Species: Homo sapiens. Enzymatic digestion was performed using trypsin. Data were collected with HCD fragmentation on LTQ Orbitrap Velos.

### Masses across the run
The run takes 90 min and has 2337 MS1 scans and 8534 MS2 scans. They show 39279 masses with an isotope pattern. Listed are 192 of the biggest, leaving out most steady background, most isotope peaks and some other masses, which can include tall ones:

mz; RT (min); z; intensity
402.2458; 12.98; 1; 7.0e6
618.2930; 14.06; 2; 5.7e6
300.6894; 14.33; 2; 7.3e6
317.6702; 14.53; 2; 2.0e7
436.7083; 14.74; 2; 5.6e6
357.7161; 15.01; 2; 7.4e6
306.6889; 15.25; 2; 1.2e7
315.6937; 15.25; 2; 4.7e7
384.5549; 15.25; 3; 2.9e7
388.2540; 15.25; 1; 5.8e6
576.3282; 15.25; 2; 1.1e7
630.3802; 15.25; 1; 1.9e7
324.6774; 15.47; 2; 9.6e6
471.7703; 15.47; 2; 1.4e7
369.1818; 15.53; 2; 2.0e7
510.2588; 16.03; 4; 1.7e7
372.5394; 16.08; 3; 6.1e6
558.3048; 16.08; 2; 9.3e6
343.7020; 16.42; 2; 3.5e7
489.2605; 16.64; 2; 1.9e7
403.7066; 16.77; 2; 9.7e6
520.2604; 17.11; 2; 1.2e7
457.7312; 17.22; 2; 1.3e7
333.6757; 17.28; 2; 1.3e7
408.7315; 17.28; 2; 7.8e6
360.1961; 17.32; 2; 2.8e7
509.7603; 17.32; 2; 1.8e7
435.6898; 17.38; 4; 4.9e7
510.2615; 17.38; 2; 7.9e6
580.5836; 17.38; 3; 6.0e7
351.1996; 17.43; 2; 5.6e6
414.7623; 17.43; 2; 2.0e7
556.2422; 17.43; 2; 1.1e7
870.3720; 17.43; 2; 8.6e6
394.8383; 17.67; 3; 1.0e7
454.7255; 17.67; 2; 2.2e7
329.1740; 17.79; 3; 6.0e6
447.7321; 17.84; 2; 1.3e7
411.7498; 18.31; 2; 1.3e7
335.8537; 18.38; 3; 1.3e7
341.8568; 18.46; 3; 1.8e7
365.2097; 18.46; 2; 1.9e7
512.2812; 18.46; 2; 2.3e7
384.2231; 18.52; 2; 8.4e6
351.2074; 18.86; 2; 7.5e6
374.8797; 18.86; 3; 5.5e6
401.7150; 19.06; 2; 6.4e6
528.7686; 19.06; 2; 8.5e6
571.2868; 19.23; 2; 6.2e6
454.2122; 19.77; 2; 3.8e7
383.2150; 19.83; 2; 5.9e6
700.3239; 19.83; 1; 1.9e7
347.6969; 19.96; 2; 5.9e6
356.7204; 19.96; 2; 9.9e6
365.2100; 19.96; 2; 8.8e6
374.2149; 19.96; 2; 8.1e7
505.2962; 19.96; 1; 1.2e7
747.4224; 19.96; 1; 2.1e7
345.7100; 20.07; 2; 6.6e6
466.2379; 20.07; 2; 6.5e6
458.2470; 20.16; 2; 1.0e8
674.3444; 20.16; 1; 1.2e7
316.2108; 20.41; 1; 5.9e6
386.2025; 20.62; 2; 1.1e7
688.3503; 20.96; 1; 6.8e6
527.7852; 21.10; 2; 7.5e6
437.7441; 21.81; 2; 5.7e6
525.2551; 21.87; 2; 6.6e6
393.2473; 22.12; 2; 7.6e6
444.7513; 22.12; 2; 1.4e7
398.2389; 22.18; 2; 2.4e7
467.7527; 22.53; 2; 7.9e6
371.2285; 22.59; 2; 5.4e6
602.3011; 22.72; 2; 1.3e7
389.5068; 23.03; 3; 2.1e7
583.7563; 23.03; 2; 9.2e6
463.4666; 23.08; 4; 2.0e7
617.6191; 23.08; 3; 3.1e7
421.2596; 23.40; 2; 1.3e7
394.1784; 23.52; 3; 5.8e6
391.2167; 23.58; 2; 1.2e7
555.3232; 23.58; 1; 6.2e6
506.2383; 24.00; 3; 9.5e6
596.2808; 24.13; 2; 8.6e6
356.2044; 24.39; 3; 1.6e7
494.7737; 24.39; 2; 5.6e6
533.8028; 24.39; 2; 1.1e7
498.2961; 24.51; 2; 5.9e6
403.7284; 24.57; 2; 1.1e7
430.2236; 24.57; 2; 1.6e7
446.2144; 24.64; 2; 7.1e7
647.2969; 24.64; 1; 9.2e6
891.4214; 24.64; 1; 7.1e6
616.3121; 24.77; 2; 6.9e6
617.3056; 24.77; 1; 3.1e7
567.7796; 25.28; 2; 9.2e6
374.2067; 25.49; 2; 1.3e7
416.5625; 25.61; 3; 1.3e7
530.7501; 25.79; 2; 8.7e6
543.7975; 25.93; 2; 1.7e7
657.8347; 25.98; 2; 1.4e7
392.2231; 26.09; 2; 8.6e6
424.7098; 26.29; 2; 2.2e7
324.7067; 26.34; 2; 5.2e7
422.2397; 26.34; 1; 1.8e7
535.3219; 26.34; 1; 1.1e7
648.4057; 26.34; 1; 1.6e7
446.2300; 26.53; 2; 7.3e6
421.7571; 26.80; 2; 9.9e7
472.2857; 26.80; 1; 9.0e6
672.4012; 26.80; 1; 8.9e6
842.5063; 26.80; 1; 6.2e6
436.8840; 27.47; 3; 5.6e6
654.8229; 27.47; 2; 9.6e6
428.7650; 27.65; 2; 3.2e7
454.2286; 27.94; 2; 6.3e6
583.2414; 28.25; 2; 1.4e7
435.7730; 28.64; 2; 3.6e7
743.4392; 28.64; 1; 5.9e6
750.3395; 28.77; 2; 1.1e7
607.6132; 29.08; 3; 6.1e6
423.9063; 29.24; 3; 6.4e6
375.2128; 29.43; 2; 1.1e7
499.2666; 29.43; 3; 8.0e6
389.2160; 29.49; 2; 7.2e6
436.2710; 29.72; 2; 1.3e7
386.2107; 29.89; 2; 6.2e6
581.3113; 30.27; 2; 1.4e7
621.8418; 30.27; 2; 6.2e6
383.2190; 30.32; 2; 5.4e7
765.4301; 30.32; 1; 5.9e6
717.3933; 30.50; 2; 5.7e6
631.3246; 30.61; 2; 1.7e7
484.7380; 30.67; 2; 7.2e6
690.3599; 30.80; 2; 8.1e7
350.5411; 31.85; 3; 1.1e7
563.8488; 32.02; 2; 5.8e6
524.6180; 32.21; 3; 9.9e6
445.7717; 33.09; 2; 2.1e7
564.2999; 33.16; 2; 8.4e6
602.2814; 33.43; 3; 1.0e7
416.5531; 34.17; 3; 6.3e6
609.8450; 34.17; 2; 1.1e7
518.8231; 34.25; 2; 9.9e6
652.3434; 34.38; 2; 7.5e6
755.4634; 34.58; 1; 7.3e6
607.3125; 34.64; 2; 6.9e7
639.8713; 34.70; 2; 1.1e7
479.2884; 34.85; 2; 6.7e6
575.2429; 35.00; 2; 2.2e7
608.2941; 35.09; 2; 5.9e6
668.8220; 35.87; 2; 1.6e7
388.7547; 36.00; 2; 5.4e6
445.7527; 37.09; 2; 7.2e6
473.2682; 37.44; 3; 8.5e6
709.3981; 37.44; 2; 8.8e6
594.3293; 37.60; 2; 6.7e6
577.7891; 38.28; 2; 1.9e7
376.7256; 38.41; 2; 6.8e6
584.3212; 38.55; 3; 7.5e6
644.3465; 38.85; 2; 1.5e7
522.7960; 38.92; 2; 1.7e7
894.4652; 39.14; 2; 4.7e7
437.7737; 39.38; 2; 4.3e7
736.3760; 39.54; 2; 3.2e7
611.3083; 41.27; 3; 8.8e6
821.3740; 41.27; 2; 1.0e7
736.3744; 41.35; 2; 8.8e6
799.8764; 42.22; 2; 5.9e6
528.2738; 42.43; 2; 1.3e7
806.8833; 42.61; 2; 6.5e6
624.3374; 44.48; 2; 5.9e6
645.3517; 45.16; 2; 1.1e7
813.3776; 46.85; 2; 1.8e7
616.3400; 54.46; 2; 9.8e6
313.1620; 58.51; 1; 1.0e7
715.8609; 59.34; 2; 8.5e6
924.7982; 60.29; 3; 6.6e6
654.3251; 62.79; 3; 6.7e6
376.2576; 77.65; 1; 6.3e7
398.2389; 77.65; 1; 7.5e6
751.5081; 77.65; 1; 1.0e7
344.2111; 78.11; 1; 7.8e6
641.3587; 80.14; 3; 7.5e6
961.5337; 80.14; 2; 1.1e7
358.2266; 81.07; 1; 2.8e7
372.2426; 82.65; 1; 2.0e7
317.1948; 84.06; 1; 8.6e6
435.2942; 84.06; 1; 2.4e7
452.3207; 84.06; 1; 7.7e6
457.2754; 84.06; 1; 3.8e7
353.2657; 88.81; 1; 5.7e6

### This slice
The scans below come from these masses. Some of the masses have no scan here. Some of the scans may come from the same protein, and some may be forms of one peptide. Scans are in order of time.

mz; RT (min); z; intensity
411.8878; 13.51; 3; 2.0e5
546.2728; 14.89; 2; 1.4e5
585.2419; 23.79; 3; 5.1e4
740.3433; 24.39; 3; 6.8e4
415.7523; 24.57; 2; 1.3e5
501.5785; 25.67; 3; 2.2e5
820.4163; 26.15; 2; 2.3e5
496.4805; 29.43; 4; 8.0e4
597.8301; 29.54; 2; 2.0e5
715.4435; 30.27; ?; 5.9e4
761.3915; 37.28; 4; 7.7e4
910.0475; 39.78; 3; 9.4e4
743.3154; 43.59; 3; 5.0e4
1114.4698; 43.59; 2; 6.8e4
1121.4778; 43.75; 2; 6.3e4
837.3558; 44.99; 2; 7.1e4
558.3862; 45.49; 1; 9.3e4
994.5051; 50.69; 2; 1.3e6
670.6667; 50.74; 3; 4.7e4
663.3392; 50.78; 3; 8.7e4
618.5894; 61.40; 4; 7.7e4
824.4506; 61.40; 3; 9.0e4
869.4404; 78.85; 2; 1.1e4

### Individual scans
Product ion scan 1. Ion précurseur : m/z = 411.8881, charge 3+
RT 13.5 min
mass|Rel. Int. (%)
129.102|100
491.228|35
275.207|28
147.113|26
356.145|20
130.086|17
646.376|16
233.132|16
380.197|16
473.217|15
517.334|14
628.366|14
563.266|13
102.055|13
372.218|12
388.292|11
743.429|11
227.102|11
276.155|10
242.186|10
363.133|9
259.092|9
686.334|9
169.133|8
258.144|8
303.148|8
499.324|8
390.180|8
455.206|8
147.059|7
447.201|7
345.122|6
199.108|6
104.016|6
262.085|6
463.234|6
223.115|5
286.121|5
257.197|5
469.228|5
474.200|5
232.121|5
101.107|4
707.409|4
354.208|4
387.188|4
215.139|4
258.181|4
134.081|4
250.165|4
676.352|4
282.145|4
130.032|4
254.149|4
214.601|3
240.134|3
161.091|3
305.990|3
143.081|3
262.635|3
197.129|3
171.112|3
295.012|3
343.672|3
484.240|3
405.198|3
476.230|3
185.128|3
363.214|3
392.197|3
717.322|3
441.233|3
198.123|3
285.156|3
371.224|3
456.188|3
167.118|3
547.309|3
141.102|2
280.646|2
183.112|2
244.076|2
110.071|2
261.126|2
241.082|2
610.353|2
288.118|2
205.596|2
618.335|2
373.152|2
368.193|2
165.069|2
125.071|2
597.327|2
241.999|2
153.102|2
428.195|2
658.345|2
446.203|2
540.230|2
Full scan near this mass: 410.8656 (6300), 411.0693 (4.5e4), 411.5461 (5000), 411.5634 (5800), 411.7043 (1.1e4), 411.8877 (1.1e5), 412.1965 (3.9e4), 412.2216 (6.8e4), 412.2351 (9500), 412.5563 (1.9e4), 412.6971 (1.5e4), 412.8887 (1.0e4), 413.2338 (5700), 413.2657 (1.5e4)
Marked peaks: y1-H2O (129.102), b4 (491.228), y2 (275.207), y1 (147.113), int. PEE (356.145), y1-NH3 (130.086), y5 (646.376), b4-H2O (473.217), y4 (517.334), y5-H2O (628.366), imm E (102.055), y6²⁺ (372.218), y3 (388.292), y6 (743.429), int. C[Propionamide]ST (363.133), b2 (303.148), y4-H2O (499.324), b3 (390.180), int. C[Propionamide]ST-H2O (345.122), a4 (463.234), b2-NH3 (286.121), y2-H2O (257.197), int. PEEI (469.228), b4-NH3 (474.200), a1 (101.107), y2-NH3 (258.181), y4-H2O²⁺ (250.165), y6-H2O²⁺ (363.214), b6 (717.322), b3-NH3 (373.152), int. PEEIK (597.327)
Leading candidate: KC[Propionamide]STPEEIKK (75%)
From: Destrin (DSTN, P60981), if the peptide is right

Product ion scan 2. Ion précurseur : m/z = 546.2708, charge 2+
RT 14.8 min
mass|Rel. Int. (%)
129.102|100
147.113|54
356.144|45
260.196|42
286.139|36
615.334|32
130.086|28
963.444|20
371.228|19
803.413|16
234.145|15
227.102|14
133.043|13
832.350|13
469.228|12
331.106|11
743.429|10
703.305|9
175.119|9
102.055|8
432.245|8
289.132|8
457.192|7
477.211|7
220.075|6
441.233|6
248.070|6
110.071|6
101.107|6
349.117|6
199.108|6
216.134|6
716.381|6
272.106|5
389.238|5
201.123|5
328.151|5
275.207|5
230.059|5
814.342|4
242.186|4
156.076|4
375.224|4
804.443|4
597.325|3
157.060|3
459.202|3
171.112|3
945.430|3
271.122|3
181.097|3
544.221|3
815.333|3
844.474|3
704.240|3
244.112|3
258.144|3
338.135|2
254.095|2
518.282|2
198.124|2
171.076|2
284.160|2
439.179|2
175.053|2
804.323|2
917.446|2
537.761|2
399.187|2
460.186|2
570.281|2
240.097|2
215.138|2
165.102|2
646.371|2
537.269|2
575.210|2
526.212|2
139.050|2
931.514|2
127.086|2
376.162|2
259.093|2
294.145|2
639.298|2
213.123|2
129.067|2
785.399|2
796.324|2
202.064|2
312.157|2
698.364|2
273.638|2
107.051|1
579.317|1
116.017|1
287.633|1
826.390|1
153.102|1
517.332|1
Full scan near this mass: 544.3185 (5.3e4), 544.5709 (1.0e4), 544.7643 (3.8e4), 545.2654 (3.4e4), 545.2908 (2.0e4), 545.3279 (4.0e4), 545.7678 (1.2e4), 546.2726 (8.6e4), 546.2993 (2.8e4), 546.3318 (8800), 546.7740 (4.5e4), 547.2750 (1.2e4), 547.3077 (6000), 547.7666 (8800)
Marked peaks: y1-H2O (129.102), y1 (147.113), int. PEE (356.144), y2 (260.196), int. STP (286.139), y5 (615.334), y1-NH3 (130.086), y8 (963.444), y3-H2O (371.228), y7 (803.413), int. PE (227.102), imm C(cam) (133.043), b7 (832.350), int. PEEI (469.228), int. C[Carbamidomethyl]ST-H2O (331.106), b6 (703.305), imm E (102.055), b2 (289.132), int. TPEE (457.192), b4 (477.211), int. C[Carbamidomethyl]S-CO (220.075), int. C[Carbamidomethyl]S (248.070), a1 (101.107), int. C[Carbamidomethyl]ST (349.117), int. TP (199.108), y6 (716.381), b2-NH3 (272.106), y3 (389.238), int. TPE (328.151), int. C[Carbamidomethyl]S-H2O (230.059), b7-H2O (814.342), y2-H2O (242.186), y5-H2O (597.325), b4-H2O (459.202), int. TP-CO (171.112), b8 (945.430), b2-H2O (271.122), int. TP-H2O (181.097), int. PEE-H2O (338.135), y4 (518.282), precursor-NH3²⁺ (537.761), b4-NH3 (460.186), precursor-H2O²⁺ (537.269), b3 (376.162), int. EE (259.093), y7-H2O (785.399), y6-H2O (698.364), b5²⁺ (287.633)
Leading candidate: KC[Carbamidomethyl]STPEEIK (99%)
From: Destrin (DSTN, P60981)

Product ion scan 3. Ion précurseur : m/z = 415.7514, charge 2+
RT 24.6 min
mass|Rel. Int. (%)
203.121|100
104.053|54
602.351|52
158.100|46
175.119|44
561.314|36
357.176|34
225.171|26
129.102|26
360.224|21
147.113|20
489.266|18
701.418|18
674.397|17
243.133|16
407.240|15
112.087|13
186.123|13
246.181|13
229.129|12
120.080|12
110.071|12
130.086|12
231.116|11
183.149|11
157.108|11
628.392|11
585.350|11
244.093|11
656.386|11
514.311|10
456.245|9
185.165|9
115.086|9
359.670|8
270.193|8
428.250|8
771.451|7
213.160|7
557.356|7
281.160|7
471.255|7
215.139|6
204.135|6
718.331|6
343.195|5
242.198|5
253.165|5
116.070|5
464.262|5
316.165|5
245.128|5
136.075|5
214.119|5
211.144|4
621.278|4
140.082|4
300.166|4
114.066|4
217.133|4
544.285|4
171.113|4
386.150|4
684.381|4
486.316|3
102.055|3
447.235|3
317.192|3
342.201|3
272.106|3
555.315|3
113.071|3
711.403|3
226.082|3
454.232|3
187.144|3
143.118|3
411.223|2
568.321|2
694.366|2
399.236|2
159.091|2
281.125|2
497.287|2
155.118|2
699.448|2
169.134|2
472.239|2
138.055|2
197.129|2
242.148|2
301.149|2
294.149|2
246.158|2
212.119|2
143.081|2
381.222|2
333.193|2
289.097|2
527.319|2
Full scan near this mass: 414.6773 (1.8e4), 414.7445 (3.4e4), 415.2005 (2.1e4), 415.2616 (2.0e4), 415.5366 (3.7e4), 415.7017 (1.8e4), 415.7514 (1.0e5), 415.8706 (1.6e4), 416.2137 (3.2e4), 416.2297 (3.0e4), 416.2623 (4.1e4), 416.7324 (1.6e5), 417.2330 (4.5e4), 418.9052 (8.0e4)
Marked peaks: y1 (175.119), y5 (561.314), y6 (674.397), precursor-NH3²⁺ (407.240), imm R-NH3 (112.087), y2-NH3 (229.129), imm F (120.080), y1-H2O (157.108), a6 (628.392), b5 (585.350), b6 (656.386), b4 (514.311), b2 (270.193), a5 (557.356), y5²⁺ (281.160), a2 (242.198), b2-NH3 (253.165), y4 (464.262), int. PFA (316.165), y3-NH3 (300.166), y5-NH3 (544.285), a4 (486.316), y4-NH3 (447.235), y3 (317.192), b5-NH3 (568.321), b4-NH3 (497.287), y2 (246.158)
Leading candidate: RLPFAAR (99%)
From: Galectin-8 (LGALS8, O00214)

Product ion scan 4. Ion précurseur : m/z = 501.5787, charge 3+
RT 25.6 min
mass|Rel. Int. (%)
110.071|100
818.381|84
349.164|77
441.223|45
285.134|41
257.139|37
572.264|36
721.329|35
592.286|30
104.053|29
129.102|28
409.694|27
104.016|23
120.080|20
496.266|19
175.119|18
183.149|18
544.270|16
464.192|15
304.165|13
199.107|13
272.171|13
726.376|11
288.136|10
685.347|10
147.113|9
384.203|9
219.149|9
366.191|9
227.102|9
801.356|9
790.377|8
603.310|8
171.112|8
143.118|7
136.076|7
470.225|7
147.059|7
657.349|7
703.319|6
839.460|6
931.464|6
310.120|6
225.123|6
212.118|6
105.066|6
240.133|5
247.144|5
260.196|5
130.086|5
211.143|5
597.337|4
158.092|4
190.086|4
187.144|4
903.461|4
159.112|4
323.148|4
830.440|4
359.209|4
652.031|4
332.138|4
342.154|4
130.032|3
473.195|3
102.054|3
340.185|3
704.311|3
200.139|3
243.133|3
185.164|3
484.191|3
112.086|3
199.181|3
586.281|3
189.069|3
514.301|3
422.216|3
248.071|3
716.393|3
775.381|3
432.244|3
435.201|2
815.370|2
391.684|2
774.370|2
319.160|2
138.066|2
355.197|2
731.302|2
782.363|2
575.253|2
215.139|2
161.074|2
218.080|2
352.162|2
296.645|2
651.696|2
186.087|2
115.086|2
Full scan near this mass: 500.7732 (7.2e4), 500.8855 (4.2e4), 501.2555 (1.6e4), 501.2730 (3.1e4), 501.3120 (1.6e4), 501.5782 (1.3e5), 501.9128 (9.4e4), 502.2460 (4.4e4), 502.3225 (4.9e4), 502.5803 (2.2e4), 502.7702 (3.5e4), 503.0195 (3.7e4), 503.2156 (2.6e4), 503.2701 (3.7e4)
Marked peaks: imm H (110.071), y6 (818.381), y2 (349.164), b4 (441.223), b2 (285.134), a2 (257.139), b5 (572.264), y5 (721.329), y4 (592.286), imm M (104.053), y6²⁺ (409.694), imm F (120.080), y1 (175.119), int. LP-CO (183.149), a5 (544.270), y3 (464.192), int. FVG (304.165), int. PE-CO (199.107), y4-NH3²⁺ (288.136), b6 (685.347), b3 (384.203), int. FV-CO (219.149), b3-H2O (366.191), int. PE (227.102), y6-NH3 (801.356), int. PEKD (470.225), a6 (657.349), y5-H2O (703.319), y7 (931.464), int. FV (247.144), int. LP (211.143), y1-NH3 (158.092), y2-NH3 (332.138), imm E (102.054), int. LPE (340.185), imm R-NH3 (112.086), int. GM (189.069), int. PEK (355.197), int. GM-CO (161.074), y5-H2O²⁺ (352.162), y4²⁺ (296.645)
Leading candidate: HFVGMLPEKDC[Propionamide]R (90%)
From: Destrin (DSTN, P60981)

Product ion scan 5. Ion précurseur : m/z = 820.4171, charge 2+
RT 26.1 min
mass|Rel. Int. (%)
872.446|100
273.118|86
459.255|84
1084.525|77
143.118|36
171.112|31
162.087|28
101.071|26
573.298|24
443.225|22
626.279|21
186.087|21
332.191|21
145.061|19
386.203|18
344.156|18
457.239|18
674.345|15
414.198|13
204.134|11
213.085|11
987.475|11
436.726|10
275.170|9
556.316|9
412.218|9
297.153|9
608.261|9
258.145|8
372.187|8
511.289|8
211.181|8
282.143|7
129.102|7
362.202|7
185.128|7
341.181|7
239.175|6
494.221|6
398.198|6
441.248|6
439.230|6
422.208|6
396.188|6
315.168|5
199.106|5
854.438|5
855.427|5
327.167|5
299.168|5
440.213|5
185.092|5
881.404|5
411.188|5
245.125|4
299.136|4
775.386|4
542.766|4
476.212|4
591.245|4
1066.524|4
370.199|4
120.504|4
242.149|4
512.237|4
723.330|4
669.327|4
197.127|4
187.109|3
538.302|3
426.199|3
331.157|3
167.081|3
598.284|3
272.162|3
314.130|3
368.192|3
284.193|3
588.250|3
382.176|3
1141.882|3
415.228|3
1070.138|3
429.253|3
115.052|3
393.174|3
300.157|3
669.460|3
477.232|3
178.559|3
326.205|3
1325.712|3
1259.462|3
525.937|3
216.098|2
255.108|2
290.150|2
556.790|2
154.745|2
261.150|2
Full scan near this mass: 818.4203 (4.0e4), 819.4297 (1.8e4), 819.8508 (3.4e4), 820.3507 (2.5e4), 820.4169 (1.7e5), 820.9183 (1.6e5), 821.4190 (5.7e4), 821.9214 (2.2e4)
Marked peaks: y9 (872.446), int. SGQ (273.118), y5 (459.255), y11 (1084.525), a2 (143.118), b2 (171.112), imm Q (101.071), y6 (573.298), b5 (443.225), int. PDPTTN (626.279), int. GQ (186.087), int. SG (145.061), int. SGQL (386.203), y7 (674.345), int. PTTN (414.198), y2 (204.134), int. PD (213.085), y10 (987.475), y9²⁺ (436.726), y3 (275.170), b4-H2O (297.153), b3 (258.145), int. VSGQ (372.187), int. PTT-H2O (282.143), y1-H2O (129.102), y4 (362.202), y5-H2O (441.248), b4 (315.168), int. PT (199.106), y9-H2O (854.438), y9-NH3 (855.427), int. GQL (299.168), int. PS (185.092), int. PDPT (411.188), int. NPS (299.136), y8 (775.386), y11²⁺ (542.766), y11-H2O (1066.524), int. QL (242.149), int. PDPTT (512.237), y2-NH3 (187.109), b6-H2O (538.302), b5-NH3 (426.199), int. PS-H2O (167.081), int. PTTNPS (598.284), a5 (415.228), int. PTT (300.157), int. TN (216.098), int. SGQ-H2O (255.108)
Leading candidate: AVSGQLPDPTTNPSAGK (99%)
From: Leucine-rich repeat-containing protein 47 (LRRC47, Q8N1G4)

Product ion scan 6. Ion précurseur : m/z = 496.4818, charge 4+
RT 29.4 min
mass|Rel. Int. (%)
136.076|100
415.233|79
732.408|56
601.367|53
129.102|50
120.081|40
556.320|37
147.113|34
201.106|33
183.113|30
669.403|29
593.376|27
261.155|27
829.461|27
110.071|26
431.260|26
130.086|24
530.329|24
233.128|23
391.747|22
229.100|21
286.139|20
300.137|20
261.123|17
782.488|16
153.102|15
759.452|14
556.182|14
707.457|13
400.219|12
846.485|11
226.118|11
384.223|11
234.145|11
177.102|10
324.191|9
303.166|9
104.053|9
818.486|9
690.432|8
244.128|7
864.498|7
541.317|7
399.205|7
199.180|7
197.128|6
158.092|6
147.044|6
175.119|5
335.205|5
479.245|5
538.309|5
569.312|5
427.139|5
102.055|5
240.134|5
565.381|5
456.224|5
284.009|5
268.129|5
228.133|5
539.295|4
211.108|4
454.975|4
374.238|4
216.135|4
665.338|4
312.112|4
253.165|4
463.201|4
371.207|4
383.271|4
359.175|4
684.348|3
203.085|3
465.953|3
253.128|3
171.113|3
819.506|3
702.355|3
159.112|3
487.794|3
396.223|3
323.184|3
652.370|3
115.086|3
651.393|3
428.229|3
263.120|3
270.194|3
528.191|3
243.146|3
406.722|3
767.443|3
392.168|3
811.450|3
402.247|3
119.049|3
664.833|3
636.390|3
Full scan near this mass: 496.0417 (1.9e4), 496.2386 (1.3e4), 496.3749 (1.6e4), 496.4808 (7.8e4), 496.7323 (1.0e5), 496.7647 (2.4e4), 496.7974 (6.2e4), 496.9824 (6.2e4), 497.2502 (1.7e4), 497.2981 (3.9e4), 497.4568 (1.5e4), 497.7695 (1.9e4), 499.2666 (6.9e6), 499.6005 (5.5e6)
Marked peaks: none
Leading candidate: unassigned

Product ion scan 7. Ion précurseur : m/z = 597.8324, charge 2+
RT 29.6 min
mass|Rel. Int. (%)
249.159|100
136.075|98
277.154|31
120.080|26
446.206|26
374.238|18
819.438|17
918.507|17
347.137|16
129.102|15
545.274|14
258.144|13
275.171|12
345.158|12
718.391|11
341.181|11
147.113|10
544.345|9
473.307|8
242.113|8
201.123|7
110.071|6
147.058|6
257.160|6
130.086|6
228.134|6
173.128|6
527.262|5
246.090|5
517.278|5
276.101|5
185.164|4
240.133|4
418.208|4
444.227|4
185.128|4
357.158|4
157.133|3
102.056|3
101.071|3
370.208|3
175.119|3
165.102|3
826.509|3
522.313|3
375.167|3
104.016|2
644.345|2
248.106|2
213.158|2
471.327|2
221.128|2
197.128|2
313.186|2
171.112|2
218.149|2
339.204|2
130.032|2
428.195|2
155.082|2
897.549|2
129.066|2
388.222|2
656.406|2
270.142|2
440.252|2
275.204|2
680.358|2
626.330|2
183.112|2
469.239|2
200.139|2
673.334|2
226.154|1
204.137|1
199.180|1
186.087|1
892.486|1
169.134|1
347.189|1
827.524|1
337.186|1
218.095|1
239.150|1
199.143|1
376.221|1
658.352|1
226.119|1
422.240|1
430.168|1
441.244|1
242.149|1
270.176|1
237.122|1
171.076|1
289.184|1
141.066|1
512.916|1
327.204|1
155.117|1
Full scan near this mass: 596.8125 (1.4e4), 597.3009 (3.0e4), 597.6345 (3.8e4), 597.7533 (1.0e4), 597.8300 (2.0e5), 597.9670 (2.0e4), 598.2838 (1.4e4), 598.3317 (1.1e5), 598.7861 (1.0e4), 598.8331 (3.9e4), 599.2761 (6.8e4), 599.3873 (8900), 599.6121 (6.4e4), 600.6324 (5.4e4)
Marked peaks: a2 (249.159), imm Y (136.075), b2 (277.154), int. VTC[Propionamide]A (446.206), y3 (374.238), y7 (819.438), y8 (918.507), int. TC[Propionamide]A (347.137), y1-H2O (129.102), y2-NH3 (258.144), y2 (275.171), int. C[Propionamide]AV (345.158), y6 (718.391), y1 (147.113), y5 (544.345), y4 (473.307), int. VT (201.123), y2-H2O (257.160), y1-NH3 (130.086), int. VQ (228.134), int. VT-CO (173.128), int. C[Propionamide]A (246.090), int. TC[Propionamide] (276.101), int. IV-CO (185.164), int. C[Propionamide]AVV (444.227), int. VTC[Propionamide]-H2O (357.158), imm Q (101.071), int. VTC[Propionamide] (375.167), int. TC[Propionamide]-CO (248.106), int. IV (213.158), int. AV (171.112), int. VT-H2O (183.112), int. VQ-CO (200.139), int. C[Propionamide]A-CO (218.095), int. VV (199.143), b3 (376.221), int. VVQ (327.204)
Leading candidate: YIVTC[Propionamide]AVVQK (90%)
From: Dynein light chain Tctex-type 3 (DYNLT3, P51808)

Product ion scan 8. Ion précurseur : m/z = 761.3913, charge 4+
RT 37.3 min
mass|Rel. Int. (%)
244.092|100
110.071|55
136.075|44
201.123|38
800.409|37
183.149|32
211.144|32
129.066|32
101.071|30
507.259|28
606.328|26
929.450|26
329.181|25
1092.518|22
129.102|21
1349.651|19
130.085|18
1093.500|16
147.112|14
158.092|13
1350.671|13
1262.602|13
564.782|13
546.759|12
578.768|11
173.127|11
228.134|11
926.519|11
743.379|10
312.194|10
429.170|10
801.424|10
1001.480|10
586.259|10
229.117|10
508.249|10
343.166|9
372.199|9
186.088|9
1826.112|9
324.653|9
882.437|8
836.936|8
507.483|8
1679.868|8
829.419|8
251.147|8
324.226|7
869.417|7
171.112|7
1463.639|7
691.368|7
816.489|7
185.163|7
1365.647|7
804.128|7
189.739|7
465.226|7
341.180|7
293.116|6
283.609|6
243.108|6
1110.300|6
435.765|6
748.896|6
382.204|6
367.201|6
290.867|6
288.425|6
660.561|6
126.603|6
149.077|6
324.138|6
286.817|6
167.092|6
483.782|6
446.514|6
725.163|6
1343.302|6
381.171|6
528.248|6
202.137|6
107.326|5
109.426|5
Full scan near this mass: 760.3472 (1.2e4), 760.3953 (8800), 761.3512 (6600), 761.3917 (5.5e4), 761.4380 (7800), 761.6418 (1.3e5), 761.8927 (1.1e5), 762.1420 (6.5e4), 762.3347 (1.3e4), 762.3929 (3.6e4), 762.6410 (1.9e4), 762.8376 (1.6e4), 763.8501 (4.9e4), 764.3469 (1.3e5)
Marked peaks: b3 (244.092), imm H (110.071), imm Y (136.075), int. LS (201.123), y7 (800.409), int. PL-CO (183.149), int. PL (211.144), b2 (129.066), a2 (101.071), y4 (507.259), y5 (606.328), y8 (929.450), y9 (1092.518), y1-H2O (129.102), y12 (1349.651), y1-NH3 (130.085), y1 (147.112), int. NA-CO (158.092), y11 (1262.602), y9²⁺ (546.759), b11²⁺ (578.768), int. LS-CO (173.127), int. IN (228.134), y6 (743.379), int. ITP (312.194), b10-H2O (1001.480), int. DI (229.117), y6²⁺ (372.199), int. NA (186.088), b9 (882.437), y15²⁺ (836.936), int. PLL (324.226), int. AV (171.112), y8²⁺ (465.226), int. PDK (341.180)
Leading candidate: GADINAPDKHHITPLLSAVYEGHVSC[Propionamide]VK (70%)
From: Myotrophin (MTPN, P58546), if the peptide is right

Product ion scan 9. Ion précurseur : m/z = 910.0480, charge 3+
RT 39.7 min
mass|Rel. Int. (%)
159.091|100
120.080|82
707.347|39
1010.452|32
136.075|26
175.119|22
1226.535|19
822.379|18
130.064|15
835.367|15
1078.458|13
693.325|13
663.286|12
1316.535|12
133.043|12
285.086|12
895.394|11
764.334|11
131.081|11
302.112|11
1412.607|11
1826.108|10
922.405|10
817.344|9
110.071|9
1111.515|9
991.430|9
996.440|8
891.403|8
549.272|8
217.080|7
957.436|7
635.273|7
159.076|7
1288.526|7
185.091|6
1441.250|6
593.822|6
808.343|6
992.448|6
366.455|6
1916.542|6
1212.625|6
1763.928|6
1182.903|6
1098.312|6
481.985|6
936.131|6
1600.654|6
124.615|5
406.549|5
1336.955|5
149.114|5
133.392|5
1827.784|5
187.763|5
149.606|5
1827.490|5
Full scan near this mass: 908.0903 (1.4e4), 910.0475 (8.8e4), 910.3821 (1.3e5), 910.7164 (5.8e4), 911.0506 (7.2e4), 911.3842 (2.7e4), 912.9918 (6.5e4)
Marked peaks: imm W (159.091), imm F (120.080), y6 (707.347), y9 (1010.452), imm Y (136.075), y1 (175.119), y11 (1226.535), y7 (822.379), b8 (835.367), b6 (663.286), b12 (1316.535), imm C(cam) (133.043), b7 (764.334), a2 (131.081), int. WD (302.112), y12 (1412.607), b9 (922.405), imm H (110.071), y10 (1111.515), b10-H2O (991.430), y8-H2O (891.403), y4 (549.272), int. DT (217.080), b2 (159.076), y9-H2O (992.448)
Leading candidate: SAYGFHTASSC[Carbamidomethyl]FWDTTSDGTC[Propionamide]TVR (70%)
From: Dynein light chain Tctex-type 3 (DYNLT3, P51808), if the peptide is right

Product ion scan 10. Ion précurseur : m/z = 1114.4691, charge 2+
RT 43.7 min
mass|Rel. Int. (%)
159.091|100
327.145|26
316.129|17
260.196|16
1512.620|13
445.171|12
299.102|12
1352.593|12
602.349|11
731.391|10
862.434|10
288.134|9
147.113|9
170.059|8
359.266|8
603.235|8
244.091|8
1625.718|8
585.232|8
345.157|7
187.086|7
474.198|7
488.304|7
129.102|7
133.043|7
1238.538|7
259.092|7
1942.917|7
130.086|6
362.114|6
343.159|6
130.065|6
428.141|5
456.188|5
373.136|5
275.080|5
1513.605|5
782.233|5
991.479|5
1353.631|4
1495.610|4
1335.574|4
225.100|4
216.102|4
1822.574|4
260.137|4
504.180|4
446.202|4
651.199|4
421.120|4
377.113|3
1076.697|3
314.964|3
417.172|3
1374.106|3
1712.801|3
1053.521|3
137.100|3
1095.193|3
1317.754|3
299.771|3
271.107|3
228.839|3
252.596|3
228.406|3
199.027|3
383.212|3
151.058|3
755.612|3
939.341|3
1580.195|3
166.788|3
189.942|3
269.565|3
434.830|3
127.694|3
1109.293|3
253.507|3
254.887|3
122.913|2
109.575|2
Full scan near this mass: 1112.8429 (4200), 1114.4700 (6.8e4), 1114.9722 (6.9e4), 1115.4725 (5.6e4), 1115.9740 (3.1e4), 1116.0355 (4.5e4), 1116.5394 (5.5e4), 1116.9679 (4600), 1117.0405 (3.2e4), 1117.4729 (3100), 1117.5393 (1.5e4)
Marked peaks: imm W (159.091), b3-H2O (327.145), int. WE (316.129), y2 (260.196), y12 (1512.620), int. WEE (445.171), y11 (1352.593), y5 (602.349), y6 (731.391), y7 (862.434), int. TW (288.134), y1 (147.113), y3 (359.266), b5 (603.235), int. EN (244.091), y13 (1625.718), b5-H2O (585.232), b3 (345.157), b4 (474.198), y4 (488.304), y1-H2O (129.102), imm C(cam) (133.043), y10 (1238.538), int. EE (259.092), y1-NH3 (130.086), int. C[Carbamidomethyl]NS (362.114), int. NEV (343.159), b4-H2O (456.188), int. ENE (373.136), int. C[Carbamidomethyl]N (275.080), y8 (991.479), y12-NH3 (1495.610), y11-NH3 (1335.574), a4 (446.202), int. C[Carbamidomethyl]EM (421.120), int. SC[Carbamidomethyl]E (377.113)
Leading candidate: GTWEELC[Carbamidomethyl]NSC[Carbamidomethyl]EMENEVLK (99%)
From: Fatty acid CoA ligase Acsl3 (ACSL3, O95573)

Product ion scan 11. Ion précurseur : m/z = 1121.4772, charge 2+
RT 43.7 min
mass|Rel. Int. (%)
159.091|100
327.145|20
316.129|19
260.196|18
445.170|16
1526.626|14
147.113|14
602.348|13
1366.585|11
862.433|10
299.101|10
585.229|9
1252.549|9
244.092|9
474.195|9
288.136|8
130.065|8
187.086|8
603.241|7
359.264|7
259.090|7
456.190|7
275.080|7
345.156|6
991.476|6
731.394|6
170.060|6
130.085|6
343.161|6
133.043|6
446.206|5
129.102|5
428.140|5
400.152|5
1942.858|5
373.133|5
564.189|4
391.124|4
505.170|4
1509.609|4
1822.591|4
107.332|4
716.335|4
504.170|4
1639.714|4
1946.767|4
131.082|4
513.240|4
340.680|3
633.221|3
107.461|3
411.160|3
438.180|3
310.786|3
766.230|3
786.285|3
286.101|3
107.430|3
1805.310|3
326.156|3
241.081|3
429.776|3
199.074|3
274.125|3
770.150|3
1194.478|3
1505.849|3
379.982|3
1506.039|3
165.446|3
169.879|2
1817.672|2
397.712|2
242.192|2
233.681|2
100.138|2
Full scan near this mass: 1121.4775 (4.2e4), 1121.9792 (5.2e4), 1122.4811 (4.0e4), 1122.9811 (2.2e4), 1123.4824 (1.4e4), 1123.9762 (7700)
Against scan 10, the neutral mass is about 14.02 Da heavier. The peaks in common include that scan's b5, y1, y2, y3, y5, y6, y7 and y8. Moved by the same mass: scan 10's y10 to 1252.549, y11 to 1366.585, y12 to 1526.626, y13 to 1639.714.
Marked peaks: imm W (159.091), b3-H2O (327.145), int. WE (316.129), y2 (260.196), int. WEE (445.170), y12 (1526.626), y1 (147.113), y5 (602.348), y11 (1366.585), y7 (862.433), b5-H2O (585.229), y10 (1252.549), int. EN (244.092), b4 (474.195), int. TW (288.136), b5 (603.241), y3 (359.264), int. EE (259.090), b4-H2O (456.190), int. C[Carbamidomethyl]N (275.080), b3 (345.156), y8 (991.476), y6 (731.394), y1-NH3 (130.085), int. NEV (343.161), imm C(cam) (133.043), a4 (446.206), y1-H2O (129.102), int. ENE (373.133), int. NSC[Propionamide]E (505.170), y12-NH3 (1509.609), b6 (716.335), y13 (1639.714), a2 (131.082), int. EE-H2O (241.081)
Leading candidate: GTWEELC[Carbamidomethyl]NSC[Propionamide]EMENEVLK (75%)
From: Fatty acid CoA ligase Acsl3 (ACSL3, O95573), if the peptide is right

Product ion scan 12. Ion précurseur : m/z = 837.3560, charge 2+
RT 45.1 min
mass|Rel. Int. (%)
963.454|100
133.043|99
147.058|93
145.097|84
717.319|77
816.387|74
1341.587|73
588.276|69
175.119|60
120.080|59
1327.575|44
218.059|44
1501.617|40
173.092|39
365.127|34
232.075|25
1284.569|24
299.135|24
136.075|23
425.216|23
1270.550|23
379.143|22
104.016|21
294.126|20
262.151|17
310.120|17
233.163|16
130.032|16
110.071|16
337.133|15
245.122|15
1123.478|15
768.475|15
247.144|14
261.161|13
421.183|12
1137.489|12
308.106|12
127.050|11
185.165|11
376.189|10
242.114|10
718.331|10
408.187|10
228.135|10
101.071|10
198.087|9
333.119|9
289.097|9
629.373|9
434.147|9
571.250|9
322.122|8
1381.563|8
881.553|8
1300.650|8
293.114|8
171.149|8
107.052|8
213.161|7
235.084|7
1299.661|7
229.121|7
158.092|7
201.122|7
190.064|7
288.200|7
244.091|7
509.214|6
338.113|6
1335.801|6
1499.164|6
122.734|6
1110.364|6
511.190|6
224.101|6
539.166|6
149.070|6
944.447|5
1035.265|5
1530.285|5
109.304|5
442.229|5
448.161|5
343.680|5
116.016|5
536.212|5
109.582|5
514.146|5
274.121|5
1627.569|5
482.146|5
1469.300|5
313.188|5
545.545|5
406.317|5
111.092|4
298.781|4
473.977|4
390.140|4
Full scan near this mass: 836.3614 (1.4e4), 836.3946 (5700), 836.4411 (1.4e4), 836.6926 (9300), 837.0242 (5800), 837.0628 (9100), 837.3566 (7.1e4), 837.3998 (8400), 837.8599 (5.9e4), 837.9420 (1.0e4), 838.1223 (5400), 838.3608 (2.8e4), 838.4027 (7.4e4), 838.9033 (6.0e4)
Marked peaks: y7 (963.454), imm C(cam) (133.043), a2 (145.097), y5 (717.319), y6 (816.387), y10 (1341.587), y4 (588.276), y1 (175.119), imm F (120.080), int. C[Carbamidomethyl]G (218.059), y11 (1501.617), b2 (173.092), int. C[Carbamidomethyl]GF (365.127), int. AC[Carbamidomethyl] (232.075), y9 (1284.569), imm Y (136.075), y3 (425.216), int. GFC[Propionamide] (379.143), int. FC[Propionamide]-CO (294.126), y2 (262.151), y2-NH3 (245.122), int. FV (247.144), int. FVE (376.189), y3-NH3 (408.187), b3 (333.119), int. AC[Carbamidomethyl]G (289.097), y4-NH3 (571.250), int. FC[Propionamide] (322.122), int. EY (293.114), y1-NH3 (158.092), int. C[Carbamidomethyl]G-CO (190.064), b4 (390.140)
Leading candidate: TAC[Carbamidomethyl]GFC[Propionamide]FVEYYSR (75%)
From: Nuclear cap-binding protein subunit 2 (NCBP2, P52298), if the peptide is right

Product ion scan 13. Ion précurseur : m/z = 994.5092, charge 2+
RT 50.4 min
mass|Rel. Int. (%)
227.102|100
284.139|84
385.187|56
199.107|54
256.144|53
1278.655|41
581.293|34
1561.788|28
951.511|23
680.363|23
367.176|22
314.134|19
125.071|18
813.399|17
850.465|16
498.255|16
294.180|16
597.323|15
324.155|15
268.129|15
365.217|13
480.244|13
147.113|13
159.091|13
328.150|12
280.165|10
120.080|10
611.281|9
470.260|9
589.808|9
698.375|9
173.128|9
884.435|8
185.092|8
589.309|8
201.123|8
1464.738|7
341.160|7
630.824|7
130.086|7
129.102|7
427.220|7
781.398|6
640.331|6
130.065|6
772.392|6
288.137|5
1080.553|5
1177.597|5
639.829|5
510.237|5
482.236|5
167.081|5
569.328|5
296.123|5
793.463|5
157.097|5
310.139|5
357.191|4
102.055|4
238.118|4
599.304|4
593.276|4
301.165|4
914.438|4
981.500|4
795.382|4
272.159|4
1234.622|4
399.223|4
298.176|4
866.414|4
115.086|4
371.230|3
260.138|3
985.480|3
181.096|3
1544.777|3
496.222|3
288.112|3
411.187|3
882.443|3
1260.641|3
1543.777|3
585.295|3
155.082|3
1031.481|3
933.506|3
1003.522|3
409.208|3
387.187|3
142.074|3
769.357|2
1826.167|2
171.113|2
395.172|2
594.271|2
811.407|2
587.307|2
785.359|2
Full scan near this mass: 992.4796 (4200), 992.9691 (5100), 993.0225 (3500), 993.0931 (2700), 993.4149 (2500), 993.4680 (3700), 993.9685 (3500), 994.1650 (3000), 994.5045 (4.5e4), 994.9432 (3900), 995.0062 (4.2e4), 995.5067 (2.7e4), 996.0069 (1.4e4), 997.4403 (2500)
Marked peaks: int. PWT (385.187), y12 (1278.655), y5 (581.293), y14 (1561.788), y9 (951.511), y6 (680.363), int. PWT-H2O (367.176), int. SPE (314.134), y8 (850.465), int. PETGL (498.255), y2 (294.180), int. PETGLV (597.323), int. PEP (324.155), y3 (365.217), y4 (480.244), y1 (147.113), imm W (159.091), int. TPE (328.150), b3-H2O (280.165), imm F (120.080), int. PEPWT (611.281), y11²⁺ M+1 (589.808), a2 (173.128), y11²⁺ (589.309), b2 (201.123), y13 (1464.738), y12-H2O²⁺ (630.824), y1-NH3 (130.086), y1-H2O (129.102), b4 (427.220), y14²⁺ (781.398), y12²⁺ M+1 (640.331), y14-H2O²⁺ (772.392), y10 (1080.553), y11 (1177.597), y12²⁺ (639.829), int. PEPW (510.237), int. PWTP (482.236), int. SPE-H2O (296.123), int. TPE-H2O (310.139), imm E (102.055), int. TGL (272.159), a4 (399.223), b3 (298.176), int. TGLV (371.230), y14-H2O M+1 (1544.777), int. SPEP (411.187), y12-H2O (1260.641), y14-H2O (1543.777), y9-H2O (933.506), b4-H2O (409.208), int. VTDA (387.187)
Leading candidate: LSPEPWTPETGLVTDAFK (99%)
From: Fatty acid CoA ligase Acsl3 (ACSL3, O95573) (or a close relative)

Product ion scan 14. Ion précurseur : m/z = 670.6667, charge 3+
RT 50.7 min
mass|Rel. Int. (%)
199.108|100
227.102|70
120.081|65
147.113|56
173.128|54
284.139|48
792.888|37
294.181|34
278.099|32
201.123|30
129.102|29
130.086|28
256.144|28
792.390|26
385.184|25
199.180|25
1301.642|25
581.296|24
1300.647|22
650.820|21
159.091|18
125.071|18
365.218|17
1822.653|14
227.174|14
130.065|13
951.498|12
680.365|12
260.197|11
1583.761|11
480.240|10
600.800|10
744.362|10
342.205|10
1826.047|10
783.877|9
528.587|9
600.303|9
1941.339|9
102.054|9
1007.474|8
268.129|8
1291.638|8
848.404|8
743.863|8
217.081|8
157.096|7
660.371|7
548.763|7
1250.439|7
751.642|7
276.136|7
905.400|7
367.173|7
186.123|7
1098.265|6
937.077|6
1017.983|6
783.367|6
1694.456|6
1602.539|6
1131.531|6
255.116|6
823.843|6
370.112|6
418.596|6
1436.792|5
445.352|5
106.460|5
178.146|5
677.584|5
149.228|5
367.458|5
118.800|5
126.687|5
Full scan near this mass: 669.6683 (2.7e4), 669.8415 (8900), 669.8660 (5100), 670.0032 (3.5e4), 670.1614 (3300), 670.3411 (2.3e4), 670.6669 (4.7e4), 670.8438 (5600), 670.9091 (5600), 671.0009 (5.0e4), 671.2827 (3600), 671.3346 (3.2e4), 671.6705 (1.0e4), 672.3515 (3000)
Relative to scan 13, this peptide measures about 21.97 Da heavier. The peaks in common include that scan's b2, y1, y2, y3, y4, y5, y6 and y9. Moved by the same mass, divided by the ion's charge: that scan's y11²⁺ to 600.303, y12 to 1300.647, y12²⁺ to 650.820, y14 to 1583.761, y14²⁺ to 792.390.
Marked peaks: imm F (120.081), y1 (147.113), a2 (173.128), y14²⁺ M+1 (792.888), y2 (294.181), b2 (201.123), y1-H2O (129.102), y1-NH3 (130.086), y14²⁺ (792.390), int. PWT (385.184), y12 M+1 (1301.642), y5 (581.296), y12 (1300.647), y12²⁺ (650.820), imm W (159.091), y3 (365.218), y9 (951.498), y6 (680.365), y14 (1583.761), y4 (480.240), y11²⁺ M+1 (600.800), y13²⁺ M+1 (744.362), y14-NH3²⁺ (783.877), y11²⁺ (600.303), imm E (102.054), y15-NH3²⁺ (848.404), y13²⁺ (743.863)
Leading candidate: LSPEPWTPETGLVTDAFK + a sodium ion in place of a proton (+21.982 Da) (site open) (90%)
From: Fatty acid CoA ligase Acsl3 (ACSL3, O95573) (or a close relative)

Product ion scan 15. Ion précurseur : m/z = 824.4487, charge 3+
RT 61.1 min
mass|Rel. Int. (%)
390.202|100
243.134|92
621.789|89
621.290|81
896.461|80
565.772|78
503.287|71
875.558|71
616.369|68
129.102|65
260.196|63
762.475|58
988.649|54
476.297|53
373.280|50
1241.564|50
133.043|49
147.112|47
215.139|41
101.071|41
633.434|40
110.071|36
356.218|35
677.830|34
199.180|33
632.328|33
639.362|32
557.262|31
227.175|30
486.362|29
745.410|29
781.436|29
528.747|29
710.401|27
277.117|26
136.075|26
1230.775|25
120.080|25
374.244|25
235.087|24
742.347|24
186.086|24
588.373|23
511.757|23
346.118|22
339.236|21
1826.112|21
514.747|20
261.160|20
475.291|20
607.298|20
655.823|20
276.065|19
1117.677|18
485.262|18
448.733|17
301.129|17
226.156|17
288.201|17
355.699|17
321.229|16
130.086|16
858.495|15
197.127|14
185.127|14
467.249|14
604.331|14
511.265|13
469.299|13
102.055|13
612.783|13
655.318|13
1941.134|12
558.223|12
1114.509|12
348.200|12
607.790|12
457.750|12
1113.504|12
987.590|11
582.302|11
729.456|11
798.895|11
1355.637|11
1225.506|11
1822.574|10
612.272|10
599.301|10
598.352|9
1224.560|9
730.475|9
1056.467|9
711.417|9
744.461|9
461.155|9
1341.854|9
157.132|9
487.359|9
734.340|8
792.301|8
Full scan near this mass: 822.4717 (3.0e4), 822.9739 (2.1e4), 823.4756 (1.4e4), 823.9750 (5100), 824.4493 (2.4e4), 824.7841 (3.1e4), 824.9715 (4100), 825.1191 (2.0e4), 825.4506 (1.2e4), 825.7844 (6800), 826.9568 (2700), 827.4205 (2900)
Marked peaks: int. LEF (390.202), int. LE (243.134), b11²⁺ M+1 (621.789), b11²⁺ (621.290), b8 (896.461), int. ILEF (503.287), y7 (875.558), y1-H2O (129.102), y2 (260.196), y6 (762.475), y8 (988.649), b4 (476.297), y3 (373.280), b11 (1241.564), imm C(cam) (133.043), y1 (147.112), int. LE-CO (215.139), imm Q (101.071), y5 (633.434), imm H (110.071), int. LEI (356.218), b12²⁺ (677.830), int. IL-CO (199.180), b5 (639.362), b10²⁺ (557.262), int. IL (227.175), y4 (486.362), b7 (781.436), b9²⁺ (528.747), b6 (710.401), int. EF (277.117), imm Y (136.075), y10 (1230.775), imm F (120.080), int. FLL (374.244), b13²⁺ (742.347), int. GQ (186.086), int. C[Carbamidomethyl]GQ (346.118), b3 (339.236), int. FL (261.160), int. DC[Carbamidomethyl] (276.065), y9 (1117.677), int. EILE (485.262), b8²⁺ (448.733), int. HY (301.129), b2 (226.156), b6²⁺ (355.699), b3-H2O (321.229), y1-NH3 (130.086), int. PLHY (511.265), int. LEIL (469.299), imm E (102.055), b11-NH3²⁺ (612.783), b10 M+1 (1114.509), int. PLH (348.200), b10 (1113.504), int. PLHYA (582.302), b14²⁺ (798.895), b11-NH3 (1224.560), y6-H2O (744.461)
Leading candidate: KPLHYAADC[Carbamidomethyl]GQLEILEFLLLK (99%)
From: Myotrophin (MTPN, P58546)

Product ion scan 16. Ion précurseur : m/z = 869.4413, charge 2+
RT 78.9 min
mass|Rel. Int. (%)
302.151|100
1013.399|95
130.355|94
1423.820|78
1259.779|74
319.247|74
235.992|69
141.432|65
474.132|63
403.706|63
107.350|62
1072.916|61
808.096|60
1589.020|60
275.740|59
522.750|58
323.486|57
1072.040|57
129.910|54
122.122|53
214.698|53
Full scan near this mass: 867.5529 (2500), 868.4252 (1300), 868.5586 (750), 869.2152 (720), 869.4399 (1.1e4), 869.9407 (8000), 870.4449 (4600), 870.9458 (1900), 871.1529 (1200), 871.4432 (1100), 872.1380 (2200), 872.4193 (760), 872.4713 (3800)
Marked peaks: none
Leading candidate: no peptide assigned

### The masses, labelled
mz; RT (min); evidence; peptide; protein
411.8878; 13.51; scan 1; KC[Propionamide]STPEEIKK (uncertain); DSTN, if the peptide is right
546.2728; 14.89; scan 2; KC[Carbamidomethyl]STPEEIK; DSTN
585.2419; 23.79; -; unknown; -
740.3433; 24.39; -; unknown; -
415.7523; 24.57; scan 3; RLPFAAR; LGALS8
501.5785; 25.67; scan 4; HFVGMLPEKDC[Propionamide]R; DSTN
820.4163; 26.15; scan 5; AVSGQLPDPTTNPSAGK; LRRC47
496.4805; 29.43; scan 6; unknown; -
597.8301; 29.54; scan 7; YIVTC[Propionamide]AVVQK; DYNLT3
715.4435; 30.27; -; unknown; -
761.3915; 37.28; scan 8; GADINAPDKHHITPLLSAVYEGHVSC[Propionamide]VK (uncertain); MTPN, if the peptide is right
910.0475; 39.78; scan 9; SAYGFHTASSC[Carbamidomethyl]FWDTTSDGTC[Propionamide]TVR (uncertain); DYNLT3, if the peptide is right
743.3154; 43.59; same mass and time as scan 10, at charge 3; GTWEELC[Carbamidomethyl]NSC[Carbamidomethyl]EMENEVLK; ACSL3
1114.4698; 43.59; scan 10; GTWEELC[Carbamidomethyl]NSC[Carbamidomethyl]EMENEVLK; ACSL3
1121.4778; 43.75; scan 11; GTWEELC[Carbamidomethyl]NSC[Propionamide]EMENEVLK (uncertain); ACSL3, if the peptide is right
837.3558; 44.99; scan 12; TAC[Carbamidomethyl]GFC[Propionamide]FVEYYSR (uncertain); NCBP2, if the peptide is right
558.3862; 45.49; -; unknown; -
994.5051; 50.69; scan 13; LSPEPWTPETGLVTDAFK; ACSL3 (or a close relative)
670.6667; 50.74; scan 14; LSPEPWTPETGLVTDAFK + a sodium ion in place of a proton (+21.982 Da) (site open); ACSL3 (or a close relative)
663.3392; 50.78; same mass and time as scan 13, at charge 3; LSPEPWTPETGLVTDAFK; ACSL3 (or a close relative)
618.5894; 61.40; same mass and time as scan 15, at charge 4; KPLHYAADC[Carbamidomethyl]GQLEILEFLLLK; MTPN
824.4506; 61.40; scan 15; KPLHYAADC[Carbamidomethyl]GQLEILEFLLLK; MTPN
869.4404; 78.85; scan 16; unknown; -

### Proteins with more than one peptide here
- Scans 2 and 4: 2 peptides of Destrin (DSTN, P60981). These scans cover residues 22-30 and 70-81 of its 165 residues. Scan 1 may belong here too.
- Scans 10, 13 and 14: 2 peptides of Fatty acid CoA ligase Acsl3 (ACSL3, O95573). These scans cover residues 643-660 and 682-699 of its 720 residues. 1 of the peptides could also come from a close relative. Scan 11 may belong here too.